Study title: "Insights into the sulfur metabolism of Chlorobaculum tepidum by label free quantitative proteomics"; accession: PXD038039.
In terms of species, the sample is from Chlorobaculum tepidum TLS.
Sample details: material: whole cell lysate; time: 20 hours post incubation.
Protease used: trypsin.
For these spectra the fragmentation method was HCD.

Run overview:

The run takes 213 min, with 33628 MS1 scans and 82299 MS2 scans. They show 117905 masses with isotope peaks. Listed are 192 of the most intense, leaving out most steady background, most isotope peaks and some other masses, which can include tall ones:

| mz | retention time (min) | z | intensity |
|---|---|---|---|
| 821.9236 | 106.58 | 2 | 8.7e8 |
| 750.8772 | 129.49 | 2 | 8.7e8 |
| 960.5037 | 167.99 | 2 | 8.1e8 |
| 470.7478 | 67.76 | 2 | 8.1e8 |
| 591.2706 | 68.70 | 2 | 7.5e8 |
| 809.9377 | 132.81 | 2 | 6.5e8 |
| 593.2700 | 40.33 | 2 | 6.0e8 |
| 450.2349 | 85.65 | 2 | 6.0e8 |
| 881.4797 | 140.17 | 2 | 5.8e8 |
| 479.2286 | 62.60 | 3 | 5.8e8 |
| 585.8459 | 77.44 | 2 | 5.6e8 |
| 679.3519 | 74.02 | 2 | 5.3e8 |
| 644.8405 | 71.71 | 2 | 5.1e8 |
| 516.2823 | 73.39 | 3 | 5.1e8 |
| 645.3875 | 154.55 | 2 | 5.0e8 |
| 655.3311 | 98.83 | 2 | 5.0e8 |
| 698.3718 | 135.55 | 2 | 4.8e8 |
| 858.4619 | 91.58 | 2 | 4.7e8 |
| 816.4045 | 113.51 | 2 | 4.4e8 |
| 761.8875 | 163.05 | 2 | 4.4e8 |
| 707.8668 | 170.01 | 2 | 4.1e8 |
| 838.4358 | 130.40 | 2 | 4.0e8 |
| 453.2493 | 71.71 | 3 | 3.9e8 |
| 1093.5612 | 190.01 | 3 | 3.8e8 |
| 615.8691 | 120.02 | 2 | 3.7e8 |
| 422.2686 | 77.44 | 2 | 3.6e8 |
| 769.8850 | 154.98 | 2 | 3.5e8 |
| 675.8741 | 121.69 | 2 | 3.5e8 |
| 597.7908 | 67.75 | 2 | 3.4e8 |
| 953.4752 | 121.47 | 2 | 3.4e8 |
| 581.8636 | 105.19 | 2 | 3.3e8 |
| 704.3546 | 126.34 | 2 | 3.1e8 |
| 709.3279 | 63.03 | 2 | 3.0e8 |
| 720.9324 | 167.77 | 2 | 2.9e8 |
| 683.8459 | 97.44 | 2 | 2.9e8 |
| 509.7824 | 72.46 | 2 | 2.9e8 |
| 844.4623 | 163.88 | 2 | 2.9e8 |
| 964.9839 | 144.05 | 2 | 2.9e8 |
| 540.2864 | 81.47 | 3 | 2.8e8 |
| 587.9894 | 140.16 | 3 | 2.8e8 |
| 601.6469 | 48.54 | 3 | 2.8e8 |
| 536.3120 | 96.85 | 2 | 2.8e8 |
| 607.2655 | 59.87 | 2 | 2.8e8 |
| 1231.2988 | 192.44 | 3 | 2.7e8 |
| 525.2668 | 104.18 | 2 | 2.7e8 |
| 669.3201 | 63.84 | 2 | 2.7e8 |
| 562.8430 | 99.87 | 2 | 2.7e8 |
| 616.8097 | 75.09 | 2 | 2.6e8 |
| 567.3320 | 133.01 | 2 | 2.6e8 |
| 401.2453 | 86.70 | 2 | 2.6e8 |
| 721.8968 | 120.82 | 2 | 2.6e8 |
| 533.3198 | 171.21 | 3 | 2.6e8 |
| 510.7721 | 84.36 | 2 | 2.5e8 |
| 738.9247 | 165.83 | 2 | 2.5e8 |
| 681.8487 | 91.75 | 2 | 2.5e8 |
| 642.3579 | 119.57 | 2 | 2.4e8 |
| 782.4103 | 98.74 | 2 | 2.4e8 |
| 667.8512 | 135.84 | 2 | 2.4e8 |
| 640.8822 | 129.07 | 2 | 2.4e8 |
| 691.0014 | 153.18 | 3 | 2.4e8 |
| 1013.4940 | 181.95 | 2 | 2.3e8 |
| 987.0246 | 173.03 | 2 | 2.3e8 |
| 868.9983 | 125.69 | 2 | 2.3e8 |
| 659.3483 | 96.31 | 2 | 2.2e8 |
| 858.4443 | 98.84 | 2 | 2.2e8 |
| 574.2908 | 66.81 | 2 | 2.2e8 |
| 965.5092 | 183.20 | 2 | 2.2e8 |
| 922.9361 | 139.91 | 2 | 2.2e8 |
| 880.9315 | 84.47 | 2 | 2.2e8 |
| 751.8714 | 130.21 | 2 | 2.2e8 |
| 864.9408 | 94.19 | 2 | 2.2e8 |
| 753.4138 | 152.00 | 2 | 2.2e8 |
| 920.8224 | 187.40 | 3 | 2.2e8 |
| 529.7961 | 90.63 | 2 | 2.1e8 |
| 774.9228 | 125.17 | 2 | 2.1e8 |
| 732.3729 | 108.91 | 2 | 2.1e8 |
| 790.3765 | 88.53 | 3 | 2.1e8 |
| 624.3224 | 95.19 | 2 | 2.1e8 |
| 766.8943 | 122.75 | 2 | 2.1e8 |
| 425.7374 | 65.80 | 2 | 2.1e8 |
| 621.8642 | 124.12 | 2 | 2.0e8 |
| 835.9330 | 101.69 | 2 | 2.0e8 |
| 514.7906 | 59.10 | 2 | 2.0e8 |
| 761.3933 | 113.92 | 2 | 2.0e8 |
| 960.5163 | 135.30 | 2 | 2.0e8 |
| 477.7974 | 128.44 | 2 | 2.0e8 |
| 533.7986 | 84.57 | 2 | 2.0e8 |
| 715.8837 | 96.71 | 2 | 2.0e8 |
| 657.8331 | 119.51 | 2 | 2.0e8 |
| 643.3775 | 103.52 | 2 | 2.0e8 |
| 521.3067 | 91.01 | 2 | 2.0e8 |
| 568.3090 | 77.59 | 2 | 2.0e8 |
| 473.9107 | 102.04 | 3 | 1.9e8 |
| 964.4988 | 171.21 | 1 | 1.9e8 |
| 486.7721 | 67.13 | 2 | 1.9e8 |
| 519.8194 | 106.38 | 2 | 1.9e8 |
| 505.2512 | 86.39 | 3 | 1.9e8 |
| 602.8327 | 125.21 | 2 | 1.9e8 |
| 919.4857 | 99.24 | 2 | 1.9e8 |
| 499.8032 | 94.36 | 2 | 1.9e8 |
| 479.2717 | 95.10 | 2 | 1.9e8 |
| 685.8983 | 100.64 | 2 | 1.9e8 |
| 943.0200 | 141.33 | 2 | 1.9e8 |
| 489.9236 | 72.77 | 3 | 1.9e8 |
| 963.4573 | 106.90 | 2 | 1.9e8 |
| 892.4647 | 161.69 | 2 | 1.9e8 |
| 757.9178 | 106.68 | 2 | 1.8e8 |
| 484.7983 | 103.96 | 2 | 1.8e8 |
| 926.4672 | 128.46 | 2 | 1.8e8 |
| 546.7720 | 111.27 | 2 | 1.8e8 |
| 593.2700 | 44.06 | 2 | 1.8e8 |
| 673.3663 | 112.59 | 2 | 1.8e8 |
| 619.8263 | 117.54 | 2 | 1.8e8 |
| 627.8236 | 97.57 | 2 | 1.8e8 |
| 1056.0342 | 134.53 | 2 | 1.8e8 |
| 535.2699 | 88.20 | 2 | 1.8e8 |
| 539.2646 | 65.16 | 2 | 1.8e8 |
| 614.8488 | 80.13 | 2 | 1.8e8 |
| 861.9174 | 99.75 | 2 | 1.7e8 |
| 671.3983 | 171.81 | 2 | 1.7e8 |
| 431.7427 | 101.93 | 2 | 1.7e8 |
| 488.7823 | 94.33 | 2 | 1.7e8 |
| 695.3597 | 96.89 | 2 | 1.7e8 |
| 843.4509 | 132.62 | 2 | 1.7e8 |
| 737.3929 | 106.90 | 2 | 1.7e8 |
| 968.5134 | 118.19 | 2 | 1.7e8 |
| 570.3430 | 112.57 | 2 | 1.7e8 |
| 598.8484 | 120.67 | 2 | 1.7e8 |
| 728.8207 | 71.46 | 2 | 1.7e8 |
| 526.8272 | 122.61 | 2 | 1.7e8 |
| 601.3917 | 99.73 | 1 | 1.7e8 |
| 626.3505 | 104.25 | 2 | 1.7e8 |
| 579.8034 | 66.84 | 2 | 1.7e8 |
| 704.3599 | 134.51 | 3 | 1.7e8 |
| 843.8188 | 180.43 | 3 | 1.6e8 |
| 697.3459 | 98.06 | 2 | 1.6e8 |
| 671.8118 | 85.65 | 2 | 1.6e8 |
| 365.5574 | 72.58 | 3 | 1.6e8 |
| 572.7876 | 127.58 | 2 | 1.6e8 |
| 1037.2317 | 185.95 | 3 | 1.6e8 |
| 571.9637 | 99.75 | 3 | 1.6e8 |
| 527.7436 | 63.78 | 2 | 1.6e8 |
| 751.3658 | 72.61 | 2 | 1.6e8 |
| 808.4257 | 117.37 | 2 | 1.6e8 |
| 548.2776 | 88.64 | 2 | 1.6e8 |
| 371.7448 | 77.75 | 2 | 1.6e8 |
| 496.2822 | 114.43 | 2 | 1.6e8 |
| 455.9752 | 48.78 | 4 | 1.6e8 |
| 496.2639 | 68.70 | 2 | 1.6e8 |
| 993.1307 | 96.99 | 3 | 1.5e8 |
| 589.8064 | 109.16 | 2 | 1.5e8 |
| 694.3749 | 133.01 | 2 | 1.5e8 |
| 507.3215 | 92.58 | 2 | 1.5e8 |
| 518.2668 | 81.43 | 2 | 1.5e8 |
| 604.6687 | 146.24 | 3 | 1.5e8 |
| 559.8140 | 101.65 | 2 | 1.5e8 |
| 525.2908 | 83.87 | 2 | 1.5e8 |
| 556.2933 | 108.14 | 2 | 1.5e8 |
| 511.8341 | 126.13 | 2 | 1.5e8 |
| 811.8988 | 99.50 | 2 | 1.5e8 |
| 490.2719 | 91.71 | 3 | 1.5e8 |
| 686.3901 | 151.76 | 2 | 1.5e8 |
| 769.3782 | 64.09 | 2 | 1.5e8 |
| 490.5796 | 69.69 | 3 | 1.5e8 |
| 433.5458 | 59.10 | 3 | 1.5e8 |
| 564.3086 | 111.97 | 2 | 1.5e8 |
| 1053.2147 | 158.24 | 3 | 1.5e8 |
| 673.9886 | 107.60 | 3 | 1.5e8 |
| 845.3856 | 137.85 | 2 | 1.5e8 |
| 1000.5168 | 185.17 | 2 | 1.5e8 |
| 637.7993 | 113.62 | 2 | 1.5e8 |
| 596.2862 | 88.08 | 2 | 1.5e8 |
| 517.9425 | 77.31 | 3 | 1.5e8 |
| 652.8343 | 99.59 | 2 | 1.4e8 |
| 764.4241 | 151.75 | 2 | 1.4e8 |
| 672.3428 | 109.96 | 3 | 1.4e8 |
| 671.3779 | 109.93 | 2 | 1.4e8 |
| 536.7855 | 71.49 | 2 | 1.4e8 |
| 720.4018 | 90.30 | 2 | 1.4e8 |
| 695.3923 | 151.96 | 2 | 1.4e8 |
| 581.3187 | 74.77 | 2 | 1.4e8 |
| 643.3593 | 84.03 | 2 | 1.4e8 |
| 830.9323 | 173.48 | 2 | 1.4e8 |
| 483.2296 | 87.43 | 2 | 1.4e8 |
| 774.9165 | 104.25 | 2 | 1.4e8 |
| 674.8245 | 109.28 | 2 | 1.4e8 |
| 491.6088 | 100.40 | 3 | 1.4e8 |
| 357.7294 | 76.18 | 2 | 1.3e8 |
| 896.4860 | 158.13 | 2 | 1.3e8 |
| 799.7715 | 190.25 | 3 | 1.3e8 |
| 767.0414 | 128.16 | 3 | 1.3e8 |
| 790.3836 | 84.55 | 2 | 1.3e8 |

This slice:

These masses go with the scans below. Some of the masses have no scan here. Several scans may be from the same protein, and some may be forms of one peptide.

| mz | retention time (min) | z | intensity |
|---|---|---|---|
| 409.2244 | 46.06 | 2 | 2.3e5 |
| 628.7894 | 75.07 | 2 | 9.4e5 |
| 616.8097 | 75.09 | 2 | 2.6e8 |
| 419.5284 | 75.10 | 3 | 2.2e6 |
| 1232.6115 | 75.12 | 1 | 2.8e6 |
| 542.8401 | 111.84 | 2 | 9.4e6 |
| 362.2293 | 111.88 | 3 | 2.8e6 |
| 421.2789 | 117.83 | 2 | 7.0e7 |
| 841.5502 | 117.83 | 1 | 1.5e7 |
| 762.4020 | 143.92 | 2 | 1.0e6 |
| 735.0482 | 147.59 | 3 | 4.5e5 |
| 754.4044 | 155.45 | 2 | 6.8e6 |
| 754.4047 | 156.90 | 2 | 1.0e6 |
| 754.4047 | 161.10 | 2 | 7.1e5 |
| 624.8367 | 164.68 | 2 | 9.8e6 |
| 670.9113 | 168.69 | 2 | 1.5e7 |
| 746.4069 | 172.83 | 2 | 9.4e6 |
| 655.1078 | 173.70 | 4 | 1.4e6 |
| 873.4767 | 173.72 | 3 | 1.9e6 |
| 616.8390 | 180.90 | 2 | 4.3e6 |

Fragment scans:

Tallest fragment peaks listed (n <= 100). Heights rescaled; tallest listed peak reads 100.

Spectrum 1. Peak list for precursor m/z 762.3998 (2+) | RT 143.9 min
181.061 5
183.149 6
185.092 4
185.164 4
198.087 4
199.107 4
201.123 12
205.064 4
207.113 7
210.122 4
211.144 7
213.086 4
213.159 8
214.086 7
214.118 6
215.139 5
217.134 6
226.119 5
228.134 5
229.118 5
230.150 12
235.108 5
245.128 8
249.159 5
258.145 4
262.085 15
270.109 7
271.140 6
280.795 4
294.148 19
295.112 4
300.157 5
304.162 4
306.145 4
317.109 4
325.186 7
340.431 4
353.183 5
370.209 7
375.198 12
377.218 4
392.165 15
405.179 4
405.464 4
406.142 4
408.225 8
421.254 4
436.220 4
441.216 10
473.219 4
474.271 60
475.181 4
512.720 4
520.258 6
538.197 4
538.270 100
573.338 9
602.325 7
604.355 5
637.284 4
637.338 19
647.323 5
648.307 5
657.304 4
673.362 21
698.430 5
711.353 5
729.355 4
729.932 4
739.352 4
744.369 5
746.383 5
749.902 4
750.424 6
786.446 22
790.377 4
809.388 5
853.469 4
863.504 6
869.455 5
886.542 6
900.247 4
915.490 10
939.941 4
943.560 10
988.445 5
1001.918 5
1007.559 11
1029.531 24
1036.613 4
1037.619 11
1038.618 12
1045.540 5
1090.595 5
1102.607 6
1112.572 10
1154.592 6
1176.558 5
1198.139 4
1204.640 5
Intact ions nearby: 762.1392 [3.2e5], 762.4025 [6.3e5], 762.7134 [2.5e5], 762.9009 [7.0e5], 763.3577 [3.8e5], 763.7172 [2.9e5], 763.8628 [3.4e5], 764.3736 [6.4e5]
Peaks accounted for: 538.270 (y4), 474.271 (y4-CH4SO), 637.338 (y5), 294.148 (y2), 392.165 (int(PFM(ox))), 230.150 (y2-CH4SO), 1007.559 (y9), 943.560 (y9-CH4SO), 441.216 (y3), 573.338 (y5-CH4SO), 370.209 (b4), 863.504 (y7), 886.542 (y8-CH4SO), 1154.592 (y10), 750.424 (y6), 271.140 (int(GVN)), 520.258 (y4-H2O), 869.455 (b9-H2O), 1204.640 (y11-CH4SO), 353.183 (b4-NH3), 1090.595 (y10-CH4SO), 406.142 (int(NM(ox)GS)), 258.145 (int(GSL)), 377.218 (y3-CH4SO), 405.179 (int(M(ox)GSL))
Peptide: VGVNM(ox)GSLIVPFM(ox)K (firm, 99%)
From: Sulfite reductase, dissimilatory-type, alpha subunit (dsrA-1, Q8K5E9)
Apparently also in the isolation window: ISFM(ox)NEIANIAER [z=2] - 201.123 (b2), 304.162 (y2), 375.198 (y3), 602.325 (y5), 673.362 (y6), 786.446 (y7), 915.490 (y8), 1029.531 (y9)

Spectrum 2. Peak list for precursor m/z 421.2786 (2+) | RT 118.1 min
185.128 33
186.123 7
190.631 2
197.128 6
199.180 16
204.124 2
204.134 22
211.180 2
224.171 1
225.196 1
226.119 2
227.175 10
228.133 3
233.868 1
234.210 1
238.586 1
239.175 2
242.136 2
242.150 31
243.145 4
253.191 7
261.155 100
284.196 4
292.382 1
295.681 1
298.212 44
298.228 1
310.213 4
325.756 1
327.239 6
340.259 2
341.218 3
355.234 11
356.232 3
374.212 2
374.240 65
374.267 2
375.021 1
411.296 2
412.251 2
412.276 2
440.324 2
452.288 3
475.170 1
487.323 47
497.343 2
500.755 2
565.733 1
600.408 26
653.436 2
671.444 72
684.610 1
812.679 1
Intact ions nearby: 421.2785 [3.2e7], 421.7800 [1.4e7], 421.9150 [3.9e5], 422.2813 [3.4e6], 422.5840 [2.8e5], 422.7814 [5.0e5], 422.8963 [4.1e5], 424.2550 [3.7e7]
Peaks accounted for: 261.155 (y3), 671.444 (y7), 374.240 (y4), 487.323 (y5), 298.212 (int(IAL)), 185.128 (int(IA)), 242.150 (b3), 600.408 (y6), 204.134 (y2), 199.180 (int(LL-CO)), 355.234 (b4), 227.175 (int(LL)), 186.123 (y2-H2O), 327.239 (a4), 284.196 (int(LIG)), 243.145 (y3-H2O), 341.218 (int(LIGG)), 356.232 (y4-H2O), 228.133 (int(IGG)), 411.296 (int(IALL)), 412.276 (p-H2O^2), 340.259 (int(LLI))
Peptide: GIALLIGGK (firm, 99%)
From: Sulfite reductase, dissimilatory-type, alpha subunit (dsrA-1, Q8K5E9)

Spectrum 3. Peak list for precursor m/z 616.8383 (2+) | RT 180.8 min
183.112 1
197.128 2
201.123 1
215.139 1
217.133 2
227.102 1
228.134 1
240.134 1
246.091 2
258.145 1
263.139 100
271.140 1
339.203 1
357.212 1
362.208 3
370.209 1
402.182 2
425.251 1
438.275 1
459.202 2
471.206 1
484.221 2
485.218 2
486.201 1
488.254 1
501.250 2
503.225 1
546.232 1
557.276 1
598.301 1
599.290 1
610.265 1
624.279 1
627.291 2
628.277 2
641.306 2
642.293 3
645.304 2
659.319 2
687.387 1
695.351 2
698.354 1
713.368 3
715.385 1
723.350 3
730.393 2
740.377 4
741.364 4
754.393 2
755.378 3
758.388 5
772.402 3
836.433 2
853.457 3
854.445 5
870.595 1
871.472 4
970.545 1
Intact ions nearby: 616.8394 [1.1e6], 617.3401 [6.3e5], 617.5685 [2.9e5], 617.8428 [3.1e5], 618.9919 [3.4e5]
Peaks accounted for: 263.139 (y2), 758.388 (b8), 854.445 (b9-NH3), 871.472 (b9), 741.364 (b8-NH3), 740.377 (b8-H2O), 362.208 (y3), 853.457 (b9-H2O), 197.128 (int(VP)), 246.091 (int(NM)), 501.250 (b5), 628.277 (b7-NH3), 627.291 (b7-H2O), 645.304 (b7), 484.221 (b5-NH3), 402.182 (int(GVNM)), 730.393 (a8), 370.209 (b4), 201.123 (int(SL)), 258.145 (int(GSL)), 271.140 (int(GVN)), 240.134 (int(GSL-H2O)), 970.545 (b10), 183.112 (int(SL-H2O))
Peptide: VGVNMGSLIVPF (firm, 99%)
From: Sulfite reductase, dissimilatory-type, alpha subunit (dsrA-1, Q8K5E9)

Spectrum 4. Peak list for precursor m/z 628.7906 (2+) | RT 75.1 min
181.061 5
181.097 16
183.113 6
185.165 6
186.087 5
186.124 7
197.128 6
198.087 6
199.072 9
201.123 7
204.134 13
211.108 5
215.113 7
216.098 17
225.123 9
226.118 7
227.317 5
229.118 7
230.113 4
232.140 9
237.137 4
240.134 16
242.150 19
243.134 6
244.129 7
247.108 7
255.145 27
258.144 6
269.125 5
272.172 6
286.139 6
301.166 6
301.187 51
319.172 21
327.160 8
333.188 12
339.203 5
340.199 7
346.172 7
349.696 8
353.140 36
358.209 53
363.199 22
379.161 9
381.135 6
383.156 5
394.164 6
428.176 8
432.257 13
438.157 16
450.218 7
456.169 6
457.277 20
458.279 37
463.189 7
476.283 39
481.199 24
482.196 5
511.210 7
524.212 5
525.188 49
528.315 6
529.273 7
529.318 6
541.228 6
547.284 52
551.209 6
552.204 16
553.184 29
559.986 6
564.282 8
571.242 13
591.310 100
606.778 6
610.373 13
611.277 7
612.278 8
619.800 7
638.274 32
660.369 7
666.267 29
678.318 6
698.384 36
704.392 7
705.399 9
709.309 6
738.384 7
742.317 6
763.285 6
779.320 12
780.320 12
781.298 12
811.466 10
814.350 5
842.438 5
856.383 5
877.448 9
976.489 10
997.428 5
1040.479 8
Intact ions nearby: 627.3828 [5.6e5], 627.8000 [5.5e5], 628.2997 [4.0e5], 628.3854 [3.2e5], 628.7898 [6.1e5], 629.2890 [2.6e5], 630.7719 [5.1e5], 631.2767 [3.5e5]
Peaks accounted for: 591.310 (y5), 525.188 (a5), 476.283 (y4), 353.140 (a3), 638.274 (a6), 666.267 (b6), 553.184 (b5), 363.199 (y3), 242.150 (b2), 438.157 (b4), 781.298 (b7), 225.123 (b2-NH3), 704.392 (y6), 346.172 (y3-NH3), 763.285 (b7-H2O), 381.135 (b3), 286.139 (int(GDI))
Peptide: LQDGDIDISTR plus an aluminium ion in place of three protons (+23.958 Da), site not determined (good, 90%)
From: Sulfite reductase, dissimilatory-type, alpha subunit (dsrA-1, Q8K5E9)

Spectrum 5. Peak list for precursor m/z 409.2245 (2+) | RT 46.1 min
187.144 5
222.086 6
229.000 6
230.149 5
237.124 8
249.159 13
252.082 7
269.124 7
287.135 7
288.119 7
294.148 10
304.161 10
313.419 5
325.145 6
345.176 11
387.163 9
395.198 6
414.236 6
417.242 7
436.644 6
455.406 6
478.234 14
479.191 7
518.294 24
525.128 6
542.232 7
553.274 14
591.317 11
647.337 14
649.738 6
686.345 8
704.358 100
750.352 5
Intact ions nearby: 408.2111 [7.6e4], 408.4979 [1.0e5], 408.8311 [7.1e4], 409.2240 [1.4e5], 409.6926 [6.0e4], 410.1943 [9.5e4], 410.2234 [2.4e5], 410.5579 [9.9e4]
Peaks accounted for: 704.358 (y6), 518.294 (y4), 647.337 (y5), 304.161 (y2), 686.345 (y6-H2O), 287.135 (y2-NH3), 288.119 (int(GET)), 417.242 (y3)
Peptide: IGETIER (firm, 99%)
From: Sulfite reductase, dissimilatory-type, alpha subunit (dsrA-1, Q8K5E9)

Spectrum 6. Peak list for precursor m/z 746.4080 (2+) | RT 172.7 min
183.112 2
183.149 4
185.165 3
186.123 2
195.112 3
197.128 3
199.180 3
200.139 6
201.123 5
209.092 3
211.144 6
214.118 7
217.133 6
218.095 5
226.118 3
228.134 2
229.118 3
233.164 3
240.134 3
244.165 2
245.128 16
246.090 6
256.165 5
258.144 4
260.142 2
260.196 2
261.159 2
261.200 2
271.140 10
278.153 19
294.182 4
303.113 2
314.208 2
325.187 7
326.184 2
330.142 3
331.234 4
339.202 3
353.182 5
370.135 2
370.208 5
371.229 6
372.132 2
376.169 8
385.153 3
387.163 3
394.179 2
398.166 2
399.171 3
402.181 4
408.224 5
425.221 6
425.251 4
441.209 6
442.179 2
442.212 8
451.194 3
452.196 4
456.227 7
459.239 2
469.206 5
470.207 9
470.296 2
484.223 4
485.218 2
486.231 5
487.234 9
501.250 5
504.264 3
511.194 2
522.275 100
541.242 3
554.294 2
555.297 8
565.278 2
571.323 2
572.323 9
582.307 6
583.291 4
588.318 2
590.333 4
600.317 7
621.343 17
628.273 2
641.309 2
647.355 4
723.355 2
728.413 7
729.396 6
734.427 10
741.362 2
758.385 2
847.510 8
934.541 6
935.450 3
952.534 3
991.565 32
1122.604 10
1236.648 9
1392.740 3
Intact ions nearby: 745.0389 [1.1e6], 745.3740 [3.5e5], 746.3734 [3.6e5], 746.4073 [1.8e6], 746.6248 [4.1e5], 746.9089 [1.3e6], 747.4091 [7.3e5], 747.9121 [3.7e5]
Compared with scan 3, this peptide measures about 259.14 Da heavier. Recurring here: that scan's b4, b5 and b8. Moved by the same mass: that scan's y2 to 522.275 (y4 here), y3 to 621.343 (y5 here).
Peaks accounted for: 522.275 (y4), 991.565 (y9), 278.153 (y2), 621.343 (y5), 245.128 (int(PF)), 271.140 (int(GVN)), 1122.604 (y10), 734.427 (y6), 1236.648 (y11), 376.169 (int(PFM)), 847.510 (y7), 214.118 (int(VN)), 425.221 (y3), 246.090 (int(NM)), 217.133 (int(PF-CO)), 934.541 (y8), 371.229 (int(GSLI)), 218.095 (int(NM-CO)), 370.208 (b4), 201.123 (int(SL)), 256.165 (b3), 501.250 (b5), 353.182 (b4-NH3), 402.181 (int(GVNM)), 258.144 (int(GSL)), 484.223 (b5-NH3), 240.134 (int(GSL-H2O)), 504.264 (y4-H2O), 1392.740 (y13), 952.534 (b10-H2O), 197.128 (int(VP)), 541.242 (b6-NH3), 314.208 (int(SLI)), 741.362 (b8-NH3), 260.142 (y2-H2O), 186.123 (int(VN-CO)), 628.273 (b7-NH3), 183.112 (int(SL-H2O)), 303.113 (int(NMG)), 758.385 (b8)
Peptide: VGVNMGSLIVPFMK (firm, 99%)
From: Sulfite reductase, dissimilatory-type, alpha subunit (dsrA-1, Q8K5E9)

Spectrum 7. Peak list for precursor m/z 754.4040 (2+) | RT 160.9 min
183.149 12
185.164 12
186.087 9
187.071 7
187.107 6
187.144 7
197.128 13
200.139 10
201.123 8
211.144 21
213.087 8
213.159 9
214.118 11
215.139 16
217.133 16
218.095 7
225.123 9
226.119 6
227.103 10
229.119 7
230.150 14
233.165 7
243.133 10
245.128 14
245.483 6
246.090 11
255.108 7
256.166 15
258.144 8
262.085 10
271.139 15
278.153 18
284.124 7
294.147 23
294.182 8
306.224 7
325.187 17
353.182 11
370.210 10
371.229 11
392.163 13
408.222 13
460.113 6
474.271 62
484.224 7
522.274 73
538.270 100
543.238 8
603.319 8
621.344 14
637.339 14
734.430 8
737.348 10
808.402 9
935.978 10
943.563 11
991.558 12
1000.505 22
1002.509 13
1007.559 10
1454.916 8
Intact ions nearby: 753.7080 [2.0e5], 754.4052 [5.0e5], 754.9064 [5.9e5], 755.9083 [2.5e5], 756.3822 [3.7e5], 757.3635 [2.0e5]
Compared with scan 1, the neutral mass is about 15.99 Da lighter. Shared peaks include scan 1's b4. Moved by the same mass: that scan's y2 to 278.153, y4 to 522.274, y5 to 621.344, y6 to 734.430, y9 to 991.558.
Peaks accounted for: 522.274 (y4), 278.153 (y2), 256.166 (b3), 621.344 (y5), 991.558 (y9), 353.182 (b4-NH3), 370.210 (b4), 734.430 (y6)
Peptide: VGVNM(ox)GSLIVPFMK (fair, 65%); alternatively VGVNMGSLIVPFM(ox)K (speculative, 35%)
From: Sulfite reductase, dissimilatory-type, alpha subunit (dsrA-1, Q8K5E9)

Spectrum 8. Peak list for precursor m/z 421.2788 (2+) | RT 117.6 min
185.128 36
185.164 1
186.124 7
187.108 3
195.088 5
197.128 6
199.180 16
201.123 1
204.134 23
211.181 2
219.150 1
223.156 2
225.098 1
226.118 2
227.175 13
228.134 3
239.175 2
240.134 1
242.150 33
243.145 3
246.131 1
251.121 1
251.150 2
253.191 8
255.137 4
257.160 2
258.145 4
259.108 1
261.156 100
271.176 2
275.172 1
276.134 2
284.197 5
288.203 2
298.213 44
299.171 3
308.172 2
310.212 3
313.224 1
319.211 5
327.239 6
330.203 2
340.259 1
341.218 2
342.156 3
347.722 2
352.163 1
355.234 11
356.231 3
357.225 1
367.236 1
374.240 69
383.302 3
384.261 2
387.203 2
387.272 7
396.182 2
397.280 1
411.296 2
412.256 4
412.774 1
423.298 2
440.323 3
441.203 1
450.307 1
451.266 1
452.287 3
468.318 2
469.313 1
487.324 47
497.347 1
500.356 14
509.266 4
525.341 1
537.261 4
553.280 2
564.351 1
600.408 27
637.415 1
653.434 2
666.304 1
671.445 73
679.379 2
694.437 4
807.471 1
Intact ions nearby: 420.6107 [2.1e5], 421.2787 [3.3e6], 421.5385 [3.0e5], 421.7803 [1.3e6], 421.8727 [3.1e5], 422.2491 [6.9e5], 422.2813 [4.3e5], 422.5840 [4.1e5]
Same precursor as scan 2. Shared peaks include that scan's b3, b4, y2, y3, y4, y5, y6 and y7.
Peaks accounted for: 261.156 (y3), 671.445 (y7), 374.240 (y4), 487.324 (y5), 298.213 (int(IAL)), 185.128 (int(IA)), 242.150 (b3), 600.408 (y6), 204.134 (y2), 199.180 (int(LL-CO)), 227.175 (int(LL)), 355.234 (b4), 186.124 (y2-H2O), 327.239 (a4), 284.197 (int(LIG)), 440.323 (a5), 356.231 (y4-H2O), 187.108 (y2-NH3), 243.145 (y3-H2O), 228.134 (int(IGG)), 341.218 (int(LIGG)), 411.296 (int(IALL)), 468.318 (b5), 397.280 (int(LLIG)), 450.307 (b5-H2O), 340.259 (int(LLI))
Peptide: GIALLIGGK (firm, 99%)
From: Sulfite reductase, dissimilatory-type, alpha subunit (dsrA-1, Q8K5E9)

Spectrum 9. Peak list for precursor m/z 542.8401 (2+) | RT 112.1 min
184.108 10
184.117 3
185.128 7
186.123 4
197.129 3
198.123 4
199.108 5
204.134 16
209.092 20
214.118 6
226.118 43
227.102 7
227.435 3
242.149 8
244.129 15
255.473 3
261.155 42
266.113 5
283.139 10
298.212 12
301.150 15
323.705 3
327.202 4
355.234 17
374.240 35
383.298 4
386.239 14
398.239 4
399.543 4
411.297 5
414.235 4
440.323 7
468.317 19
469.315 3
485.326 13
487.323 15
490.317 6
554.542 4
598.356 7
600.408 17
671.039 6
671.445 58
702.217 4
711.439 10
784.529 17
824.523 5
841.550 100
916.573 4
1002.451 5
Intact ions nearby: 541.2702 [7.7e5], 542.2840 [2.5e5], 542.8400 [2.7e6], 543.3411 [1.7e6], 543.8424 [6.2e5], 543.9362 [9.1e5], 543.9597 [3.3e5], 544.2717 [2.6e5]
Compared with scan 8, the neutral mass is about 243.12 Da heavier. Shared peaks include that scan's y2, y3, y4, y5, y6 and y7. Moved by the same mass: scan 8's b4 to 598.356 (b6 here), b5 to 711.439 (b7 here).
Peaks accounted for: 841.550 (y9), 671.445 (y7), 226.118 (b2-H2O), 261.155 (y3), 374.240 (y4), 355.234 (int(GIAL)), 784.529 (y8), 600.408 (y6), 204.134 (y2), 487.323 (y5), 244.129 (b2), 301.150 (b3), 386.239 (a4), 485.326 (y10^2), 298.212 (int(IAL)), 711.439 (b7), 283.139 (b3-H2O), 242.149 (int(GIA)), 185.128 (int(IA)), 227.102 (b2-NH3), 598.356 (b6), 411.297 (int(IALL)), 824.523 (b8), 186.123 (y2-H2O), 414.235 (b4)
Peptide: DKGIALLIGGK (firm, 99%)
From: Sulfite reductase, dissimilatory-type, alpha subunit (dsrA-1, Q8K5E9)

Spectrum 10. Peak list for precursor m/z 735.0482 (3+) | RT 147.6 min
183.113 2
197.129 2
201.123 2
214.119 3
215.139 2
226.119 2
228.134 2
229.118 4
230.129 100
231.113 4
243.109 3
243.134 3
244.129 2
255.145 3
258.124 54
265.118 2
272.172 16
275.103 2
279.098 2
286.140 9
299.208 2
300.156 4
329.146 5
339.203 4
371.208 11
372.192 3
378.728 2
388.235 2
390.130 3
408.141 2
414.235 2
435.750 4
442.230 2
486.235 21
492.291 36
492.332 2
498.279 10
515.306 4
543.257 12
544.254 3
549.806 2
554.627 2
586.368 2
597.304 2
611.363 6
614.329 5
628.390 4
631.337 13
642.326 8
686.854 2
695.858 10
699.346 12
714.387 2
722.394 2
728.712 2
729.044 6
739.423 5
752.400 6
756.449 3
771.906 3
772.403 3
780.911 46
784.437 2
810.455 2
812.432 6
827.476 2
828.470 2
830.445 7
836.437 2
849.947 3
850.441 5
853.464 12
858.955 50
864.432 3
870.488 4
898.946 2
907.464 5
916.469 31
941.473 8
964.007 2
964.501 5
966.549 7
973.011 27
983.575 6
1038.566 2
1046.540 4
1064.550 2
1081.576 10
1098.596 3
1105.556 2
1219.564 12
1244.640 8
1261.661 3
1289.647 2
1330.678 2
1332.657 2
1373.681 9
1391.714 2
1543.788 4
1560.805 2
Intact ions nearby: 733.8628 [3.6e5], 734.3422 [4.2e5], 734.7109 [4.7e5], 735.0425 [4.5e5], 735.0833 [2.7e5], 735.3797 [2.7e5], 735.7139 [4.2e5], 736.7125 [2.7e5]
Peaks accounted for: 858.955 (y15^2), 780.911 (y13^2), 492.291 (y8^2), 916.469 (y16^2), 973.011 (y17^2), 272.172 (y2), 631.337 (y10^2), 853.464 (y7-NH3), 498.279 (y4-NH3), 695.858 (y11^2), 1081.576 (y9-NH3), 286.140 (int(LDG)), 1373.681 (y11-NH3), 1244.640 (y10-NH3), 966.549 (y8-NH3), 830.445 (y14^2), 611.363 (y5-NH3), 983.575 (y8), 752.400 (y12^2), 729.044 (p-H2O^3), 964.501 (y17-NH3^2), 907.464 (y16-H2O^2), 739.423 (y6-NH3), 850.441 (y15-NH3^2), 329.146 (int(DGVG)), 1543.788 (y13-NH3), 435.750 (y7^2), 515.306 (y4), 870.488 (y7), 300.156 (int(GIE)), 229.118 (int(LD)), 628.390 (y5), 231.113 (a2), 1046.540 (y18^2), 255.145 (y2-NH3), 243.109 (int(NQ)), 772.403 (y13-NH3^2), 214.119 (int(GVG)), 1261.661 (y10), 390.130 (int(EYD-H2O)), 849.947 (y15-H2O^2), 756.449 (y6), 372.192 (b3), 771.906 (y13-H2O^2), 1098.596 (y9), 243.134 (int(IE)), 378.728 (y6^2), 686.854 (y11-H2O^2), 183.113 (int(IS-H2O)), 215.139 (int(IE-CO)), 964.007 (y17-H2O^2), 201.123 (int(IS)), 408.141 (int(EYD)), 279.098 (int(YD)), 1560.805 (y13), 549.806 (y9^2), 228.134 (int(IN))
Peptide: (pyro)-QFLDGVGIEYDINQISRPR (good, 90%)
From: Sulfite reductase, dissimilatory-type, alpha subunit (dsrA-1, Q8K5E9)

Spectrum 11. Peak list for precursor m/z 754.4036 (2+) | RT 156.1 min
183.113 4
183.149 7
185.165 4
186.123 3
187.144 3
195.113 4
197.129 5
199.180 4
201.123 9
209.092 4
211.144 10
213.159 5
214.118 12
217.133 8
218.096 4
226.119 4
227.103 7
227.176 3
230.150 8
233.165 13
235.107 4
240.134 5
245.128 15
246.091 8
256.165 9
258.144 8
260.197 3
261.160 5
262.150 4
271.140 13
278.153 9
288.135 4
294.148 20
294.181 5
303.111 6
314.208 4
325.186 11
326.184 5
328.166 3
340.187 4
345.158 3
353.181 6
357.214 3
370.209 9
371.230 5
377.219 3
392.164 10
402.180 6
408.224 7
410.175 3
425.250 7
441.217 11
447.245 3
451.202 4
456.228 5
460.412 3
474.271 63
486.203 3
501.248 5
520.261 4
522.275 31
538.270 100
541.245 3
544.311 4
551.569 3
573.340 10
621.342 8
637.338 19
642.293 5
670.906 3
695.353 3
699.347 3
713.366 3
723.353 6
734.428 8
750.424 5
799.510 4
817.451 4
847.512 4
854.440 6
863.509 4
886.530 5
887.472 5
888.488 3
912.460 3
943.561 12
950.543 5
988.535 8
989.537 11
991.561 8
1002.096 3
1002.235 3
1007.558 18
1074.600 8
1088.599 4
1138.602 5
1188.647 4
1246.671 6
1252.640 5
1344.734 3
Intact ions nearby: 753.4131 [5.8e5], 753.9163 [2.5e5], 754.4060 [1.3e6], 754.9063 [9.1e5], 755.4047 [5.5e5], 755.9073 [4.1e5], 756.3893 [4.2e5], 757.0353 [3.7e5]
Relative to scan 1, the neutral mass is about 15.99 Da lighter. The peaks in common include that scan's b4, y2, y3, y4, y5, y6, y7 and y9. Shifted by that mass: scan 1's y10 to 1138.602.
Peaks accounted for: 538.270 (y4), 474.271 (y4-CH4SO), 294.148 (y2), 637.338 (y5), 1007.558 (y9), 271.140 (int(GVN)), 943.561 (y9-CH4SO), 441.217 (y3), 573.340 (y5-CH4SO), 392.164 (int(PFM(ox))), 370.209 (b4), 256.165 (b3), 230.150 (y2-CH4SO), 1074.600 (y10-CH4SO), 258.144 (int(GSL)), 303.111 (int(NMG)), 402.180 (int(GVNM)), 353.181 (b4-NH3), 854.440 (b9-NH3), 240.134 (int(GSL-H2O)), 1252.640 (y11), 501.248 (b5), 750.424 (y6), 1138.602 (y10), 950.543 (y8), 371.230 (int(GSLI)), 863.509 (y7), 520.261 (y4-H2O), 314.208 (int(SLI)), 1188.647 (y11-CH4SO), 799.510 (y7-CH4SO), 377.219 (y3-CH4SO), 541.245 (b6-NH3), 345.158 (int(VNM)), 1344.734 (y13-CH4SO)
Peptide: VGVNMGSLIVPFM(ox)K (firm, 99%)
From: Sulfite reductase, dissimilatory-type, alpha subunit (dsrA-1, Q8K5E9)

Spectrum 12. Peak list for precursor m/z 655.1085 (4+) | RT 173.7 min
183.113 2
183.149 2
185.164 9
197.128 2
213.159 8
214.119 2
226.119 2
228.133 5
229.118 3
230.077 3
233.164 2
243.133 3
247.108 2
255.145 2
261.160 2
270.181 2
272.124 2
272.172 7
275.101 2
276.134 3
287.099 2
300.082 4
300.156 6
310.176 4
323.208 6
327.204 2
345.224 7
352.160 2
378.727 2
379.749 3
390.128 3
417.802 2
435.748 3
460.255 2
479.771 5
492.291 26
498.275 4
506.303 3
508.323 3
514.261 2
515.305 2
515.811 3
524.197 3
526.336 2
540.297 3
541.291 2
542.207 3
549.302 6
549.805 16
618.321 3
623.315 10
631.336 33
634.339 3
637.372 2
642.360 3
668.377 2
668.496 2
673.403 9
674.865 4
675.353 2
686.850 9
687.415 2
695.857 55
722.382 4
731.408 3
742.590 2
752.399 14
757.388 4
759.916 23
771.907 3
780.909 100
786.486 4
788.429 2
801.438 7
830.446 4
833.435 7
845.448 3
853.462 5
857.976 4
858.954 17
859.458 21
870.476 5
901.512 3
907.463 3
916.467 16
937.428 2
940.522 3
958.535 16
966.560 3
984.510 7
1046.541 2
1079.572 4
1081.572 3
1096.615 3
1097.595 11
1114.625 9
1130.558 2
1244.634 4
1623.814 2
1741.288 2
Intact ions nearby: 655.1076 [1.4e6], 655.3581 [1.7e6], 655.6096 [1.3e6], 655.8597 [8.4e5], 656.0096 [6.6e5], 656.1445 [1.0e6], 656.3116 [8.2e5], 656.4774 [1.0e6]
Against scan 10, this peptide measures about 414.28 Da heavier. Shared peaks include that scan's y10^2, y11^2, y12^2, y13^2, y14^2, y15^2, y16^2 and y18^2. Moved by the same mass: scan 10's b3 to 786.486 (b7 here).
Peaks accounted for: 780.909 (y13^2), 695.857 (y11^2), 631.336 (y10^2), 492.291 (y8^2), 859.458 (y15^2 isotope), 858.954 (y15^2), 958.535 (b9), 916.467 (y16^2), 549.805 (y9^2), 752.399 (y12^2), 1097.595 (b11-NH3), 673.403 (b6), 1114.625 (b11), 686.850 (y11-H2O^2), 272.172 (y2), 549.302 (b11-NH3^2), 853.462 (y7-NH3), 228.133 (int(IN)), 479.771 (b9^2), 1244.634 (y10-NH3), 498.275 (y4-NH3), 830.446 (y14^2), 786.486 (b7), 1081.572 (y9-NH3), 508.323 (b5-H2O), 229.118 (int(LD)), 901.512 (b8), 435.748 (y7^2), 276.134 (int(QF)), 1096.615 (b11-H2O), 243.133 (int(IE)), 940.522 (b9-H2O), 771.907 (y13-H2O^2), 907.463 (y16-H2O^2), 255.145 (y2-NH3), 515.305 (y4), 233.164 (int(FL-CO)), 526.336 (b5), 1046.541 (y18^2), 541.291 (y9-NH3^2), 214.119 (int(GVG)), 378.727 (y6^2), 327.204 (int(GVGI)), 272.124 (int(DGV)), 261.160 (int(FL)), 270.181 (b3)
Peptide: VGLKQFLDGVGIEYDINQISRPR (firm, 99%)
From: Sulfite reductase, dissimilatory-type, alpha subunit (dsrA-1, Q8K5E9)
Apparently also in the isolation window: ADLM(ox)GIIREDLVYDLGR [z=3] - 300.156 (b3), 345.224 (y3), 623.315 (y5), 722.382 (y6), 1130.558 (b10)

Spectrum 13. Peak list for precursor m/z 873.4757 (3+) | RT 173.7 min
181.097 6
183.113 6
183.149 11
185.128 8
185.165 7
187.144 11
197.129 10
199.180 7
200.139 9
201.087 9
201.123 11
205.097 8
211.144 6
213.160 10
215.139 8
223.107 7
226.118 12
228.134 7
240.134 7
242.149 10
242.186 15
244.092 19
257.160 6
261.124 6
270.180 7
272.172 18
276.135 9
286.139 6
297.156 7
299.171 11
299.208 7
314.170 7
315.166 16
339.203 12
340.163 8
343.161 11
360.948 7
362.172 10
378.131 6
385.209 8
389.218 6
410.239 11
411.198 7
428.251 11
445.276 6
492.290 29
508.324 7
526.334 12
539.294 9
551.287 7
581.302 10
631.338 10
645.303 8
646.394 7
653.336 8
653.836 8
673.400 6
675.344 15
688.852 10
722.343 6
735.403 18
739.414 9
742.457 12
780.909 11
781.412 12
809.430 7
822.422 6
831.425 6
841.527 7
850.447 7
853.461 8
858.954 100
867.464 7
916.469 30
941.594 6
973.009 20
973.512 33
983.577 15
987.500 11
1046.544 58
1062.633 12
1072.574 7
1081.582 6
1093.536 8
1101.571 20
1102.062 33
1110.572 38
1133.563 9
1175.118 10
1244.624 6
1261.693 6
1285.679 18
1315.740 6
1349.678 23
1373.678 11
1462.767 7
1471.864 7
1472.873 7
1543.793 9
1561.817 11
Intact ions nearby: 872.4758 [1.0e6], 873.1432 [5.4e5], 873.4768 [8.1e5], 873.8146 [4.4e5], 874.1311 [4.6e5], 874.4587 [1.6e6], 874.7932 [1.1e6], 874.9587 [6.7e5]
Peaks accounted for: 858.954 (y15^2), 1046.544 (y18^2), 1110.572 (y19^2), 973.512 (y17^2 isotope), 1102.062 (y19-NH3^2), 916.469 (y16^2), 492.290 (y8^2), 1101.571 (y19-H2O^2), 973.009 (y17^2), 272.172 (y2), 242.186 (a3), 983.577 (y8), 526.334 (b5), 781.412 (y13^2 isotope), 343.161 (int(DIN)), 201.123 (int(IS)), 1373.678 (y11-NH3), 780.909 (y13^2), 242.149 (int(QI)), 631.338 (y10^2), 1543.793 (y13-NH3), 276.135 (int(QF)), 739.414 (y6-NH3), 200.139 (int(IN-CO)), 385.209 (int(LDGV)), 853.461 (y7-NH3), 508.324 (b5-H2O), 299.208 (int(GLK)), 228.134 (int(IN)), 867.464 (p-NH3^3), 270.180 (b3), 850.447 (y15-NH3^2), 1081.582 (y9-NH3), 257.160 (int(KQ)), 389.218 (int(QFL)), 286.139 (int(LDG)), 183.113 (int(IS-H2O)), 673.400 (b6)
Peptide: VGLKQFLDGVGIEYDINQISRPR picked at isotope +1 (good, 90%)
From: Sulfite reductase, dissimilatory-type, alpha subunit (dsrA-1, Q8K5E9)

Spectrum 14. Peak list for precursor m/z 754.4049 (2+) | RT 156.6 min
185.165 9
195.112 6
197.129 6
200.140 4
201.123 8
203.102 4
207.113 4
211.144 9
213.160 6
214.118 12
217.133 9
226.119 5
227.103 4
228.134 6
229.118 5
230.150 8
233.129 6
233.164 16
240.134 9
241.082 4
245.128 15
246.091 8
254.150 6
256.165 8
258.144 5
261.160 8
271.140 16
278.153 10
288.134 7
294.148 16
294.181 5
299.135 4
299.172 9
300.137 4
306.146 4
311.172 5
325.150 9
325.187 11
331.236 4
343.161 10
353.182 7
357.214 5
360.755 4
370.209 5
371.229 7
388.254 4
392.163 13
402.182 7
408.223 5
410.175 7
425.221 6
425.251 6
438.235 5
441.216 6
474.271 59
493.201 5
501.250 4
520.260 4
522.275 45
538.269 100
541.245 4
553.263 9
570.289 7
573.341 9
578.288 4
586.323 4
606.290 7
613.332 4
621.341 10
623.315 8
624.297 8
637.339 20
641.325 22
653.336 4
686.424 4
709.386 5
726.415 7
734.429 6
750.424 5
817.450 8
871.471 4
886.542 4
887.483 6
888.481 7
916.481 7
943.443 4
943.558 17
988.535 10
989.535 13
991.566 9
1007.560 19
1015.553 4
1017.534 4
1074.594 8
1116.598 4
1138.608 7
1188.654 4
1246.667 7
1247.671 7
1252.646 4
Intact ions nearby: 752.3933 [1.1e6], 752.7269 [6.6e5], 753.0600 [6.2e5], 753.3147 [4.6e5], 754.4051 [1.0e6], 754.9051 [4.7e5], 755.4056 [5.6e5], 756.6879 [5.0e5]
The same precursor as scan 11. Recurring here: scan 11's y2, y3, y4, y5, y6, y9, y10 and y11.
Peaks accounted for: 538.269 (y4), 474.271 (y4-CH4SO), 637.339 (y5), 1007.560 (y9), 943.558 (y9-CH4SO), 294.148 (y2), 271.140 (int(GVN)), 392.163 (int(PFM(ox))), 573.341 (y5-CH4SO), 240.134 (int(GSL-H2O)), 230.150 (y2-CH4SO), 256.165 (b3), 371.229 (int(GSLI)), 353.182 (b4-NH3), 1138.608 (y10), 402.182 (int(GVNM)), 441.216 (y3), 370.209 (b4), 750.424 (y6), 258.144 (int(GSL)), 1252.646 (y11), 541.245 (b6-NH3), 886.542 (y8-CH4SO), 686.424 (y6-CH4SO), 520.260 (y4-H2O), 501.250 (b5), 871.471 (b9)
Peptide: VGVNMGSLIVPFM(ox)K (firm, 99%)
From: Sulfite reductase, dissimilatory-type, alpha subunit (dsrA-1, Q8K5E9)

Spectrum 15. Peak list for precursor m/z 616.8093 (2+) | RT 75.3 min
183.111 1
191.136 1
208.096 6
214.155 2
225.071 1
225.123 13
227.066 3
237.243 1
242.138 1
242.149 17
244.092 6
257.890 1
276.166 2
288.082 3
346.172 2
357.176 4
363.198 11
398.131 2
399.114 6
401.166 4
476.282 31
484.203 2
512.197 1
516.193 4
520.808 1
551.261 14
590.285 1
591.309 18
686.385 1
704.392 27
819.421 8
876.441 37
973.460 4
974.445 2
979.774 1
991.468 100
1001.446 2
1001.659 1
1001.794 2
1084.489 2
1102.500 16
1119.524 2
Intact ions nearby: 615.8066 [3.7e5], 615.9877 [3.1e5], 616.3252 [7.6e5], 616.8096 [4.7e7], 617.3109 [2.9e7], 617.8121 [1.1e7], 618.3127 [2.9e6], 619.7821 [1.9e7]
Relative to scan 4, the neutral mass is about 23.96 Da lighter. Shared peaks include that scan's b2, y3, y4, y5 and y6. Moved by the same mass: that scan's b3 to 357.176.
Peaks accounted for: 991.468 (y9), 876.441 (y8), 476.282 (y4), 704.392 (y6), 591.309 (y5), 242.149 (b2), 1102.500 (y10-NH3), 551.261 (y10-H2O^2), 225.123 (b2-NH3), 363.198 (y3), 819.421 (y7), 244.092 (int(QD)), 401.166 (int(DGDI)), 973.460 (y9-H2O), 357.176 (b3), 288.082 (int(DGD)), 214.155 (a2), 1119.524 (y10), 346.172 (y3-NH3), 974.445 (y9-NH3), 276.166 (y2), 512.197 (b5-NH3), 686.385 (y6-H2O)
Peptide: LQDGDIDISTR (firm, 99%)
From: Sulfite reductase, dissimilatory-type, alpha subunit (dsrA-1, Q8K5E9)

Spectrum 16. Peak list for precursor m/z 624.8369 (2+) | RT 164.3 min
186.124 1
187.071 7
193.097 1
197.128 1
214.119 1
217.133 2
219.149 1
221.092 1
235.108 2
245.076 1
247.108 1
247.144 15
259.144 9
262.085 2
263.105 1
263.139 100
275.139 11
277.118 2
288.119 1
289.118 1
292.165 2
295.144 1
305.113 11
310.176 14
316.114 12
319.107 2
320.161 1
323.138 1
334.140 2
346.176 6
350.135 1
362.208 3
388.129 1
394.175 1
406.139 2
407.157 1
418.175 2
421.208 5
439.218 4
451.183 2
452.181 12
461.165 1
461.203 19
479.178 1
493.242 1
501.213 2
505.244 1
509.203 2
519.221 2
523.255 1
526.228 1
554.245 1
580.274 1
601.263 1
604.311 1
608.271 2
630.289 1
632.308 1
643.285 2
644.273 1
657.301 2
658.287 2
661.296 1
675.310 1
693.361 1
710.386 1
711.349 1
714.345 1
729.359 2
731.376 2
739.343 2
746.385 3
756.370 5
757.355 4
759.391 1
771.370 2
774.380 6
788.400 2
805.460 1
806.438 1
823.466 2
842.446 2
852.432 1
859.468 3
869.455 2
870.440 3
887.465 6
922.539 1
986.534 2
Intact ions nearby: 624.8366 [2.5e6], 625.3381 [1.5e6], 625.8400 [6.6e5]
Relative to scan 3, the neutral mass is about 16.00 Da heavier. Recurring here: scan 3's y2 and y3. Moved by the same mass: that scan's b7 to 661.296, b8 to 774.380, b9 to 887.465, b10 to 986.534.
Peaks accounted for: 263.139 (y2), 887.465 (b9), 774.380 (b8), 756.370 (b8-H2O), 757.355 (b8-NH3), 870.440 (b9-NH3), 746.385 (a8), 362.208 (y3), 859.468 (a9), 643.285 (b7-H2O), 869.455 (b9-H2O), 418.175 (int(GVNM(ox))), 986.534 (b10), 823.466 (b9-CH4SO), 319.107 (int(NM(ox)G)), 406.139 (int(NM(ox)GS)), 661.296 (b7), 922.539 (b10-CH4SO), 644.273 (b7-NH3), 710.386 (b8-CH4SO)
Peptide: VGVNM(ox)GSLIVPF (fair, 65%)
From: Sulfite reductase, dissimilatory-type, alpha subunit (dsrA-1, Q8K5E9), if the peptide is right

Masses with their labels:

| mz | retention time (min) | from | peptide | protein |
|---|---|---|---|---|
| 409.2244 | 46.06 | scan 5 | IGETIER | dsrA-1 |
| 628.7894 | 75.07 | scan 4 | LQDGDIDISTR, carrying an aluminium ion in place of three protons (+23.958 Da) at an undetermined site | dsrA-1 |
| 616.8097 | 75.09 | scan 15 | LQDGDIDISTR | dsrA-1 |
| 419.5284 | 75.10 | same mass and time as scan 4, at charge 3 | LQDGDIDISTR with an aluminium ion in place of three protons (+23.958 Da) (unlocalised) | dsrA-1 |
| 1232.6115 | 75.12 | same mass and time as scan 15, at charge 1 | LQDGDIDISTR | dsrA-1 |
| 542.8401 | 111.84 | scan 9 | DKGIALLIGGK | dsrA-1 |
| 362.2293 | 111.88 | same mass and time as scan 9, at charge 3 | DKGIALLIGGK | dsrA-1 |
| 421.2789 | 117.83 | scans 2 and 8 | GIALLIGGK | dsrA-1 |
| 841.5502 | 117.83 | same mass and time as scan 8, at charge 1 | GIALLIGGK | dsrA-1 |
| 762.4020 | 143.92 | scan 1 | VGVNM(ox)GSLIVPFM(ox)K | dsrA-1 |
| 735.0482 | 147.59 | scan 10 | (pyro)-QFLDGVGIEYDINQISRPR | dsrA-1 |
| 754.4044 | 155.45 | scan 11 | VGVNMGSLIVPFM(ox)K | dsrA-1 |
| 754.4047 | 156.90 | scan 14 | VGVNMGSLIVPFM(ox)K | dsrA-1 |
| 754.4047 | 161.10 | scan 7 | VGVNM(ox)GSLIVPFMK (site uncertain) | dsrA-1 |
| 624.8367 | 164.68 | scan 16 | VGVNM(ox)GSLIVPF (uncertain) | dsrA-1, if the peptide is right |
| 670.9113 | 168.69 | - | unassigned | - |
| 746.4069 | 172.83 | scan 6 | VGVNMGSLIVPFMK | dsrA-1 |
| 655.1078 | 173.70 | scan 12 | VGLKQFLDGVGIEYDINQISRPR | dsrA-1 |
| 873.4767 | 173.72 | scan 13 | VGLKQFLDGVGIEYDINQISRPR picked at isotope +1 | dsrA-1 |
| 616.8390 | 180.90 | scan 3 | VGVNMGSLIVPF | dsrA-1 |

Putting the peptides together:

- Scans 1, 2, 3, 4, 5, 6, 7, 8, 9, 10, 11, 12, 13, 14 and 15: 8 peptides of Sulfite reductase, dissimilatory-type, alpha subunit (dsrA-1, Q8K5E9). These scans cover residues 288-298, 319-329, 334-347 and 378-407 of its 416 residues. Scan 16 may belong here too.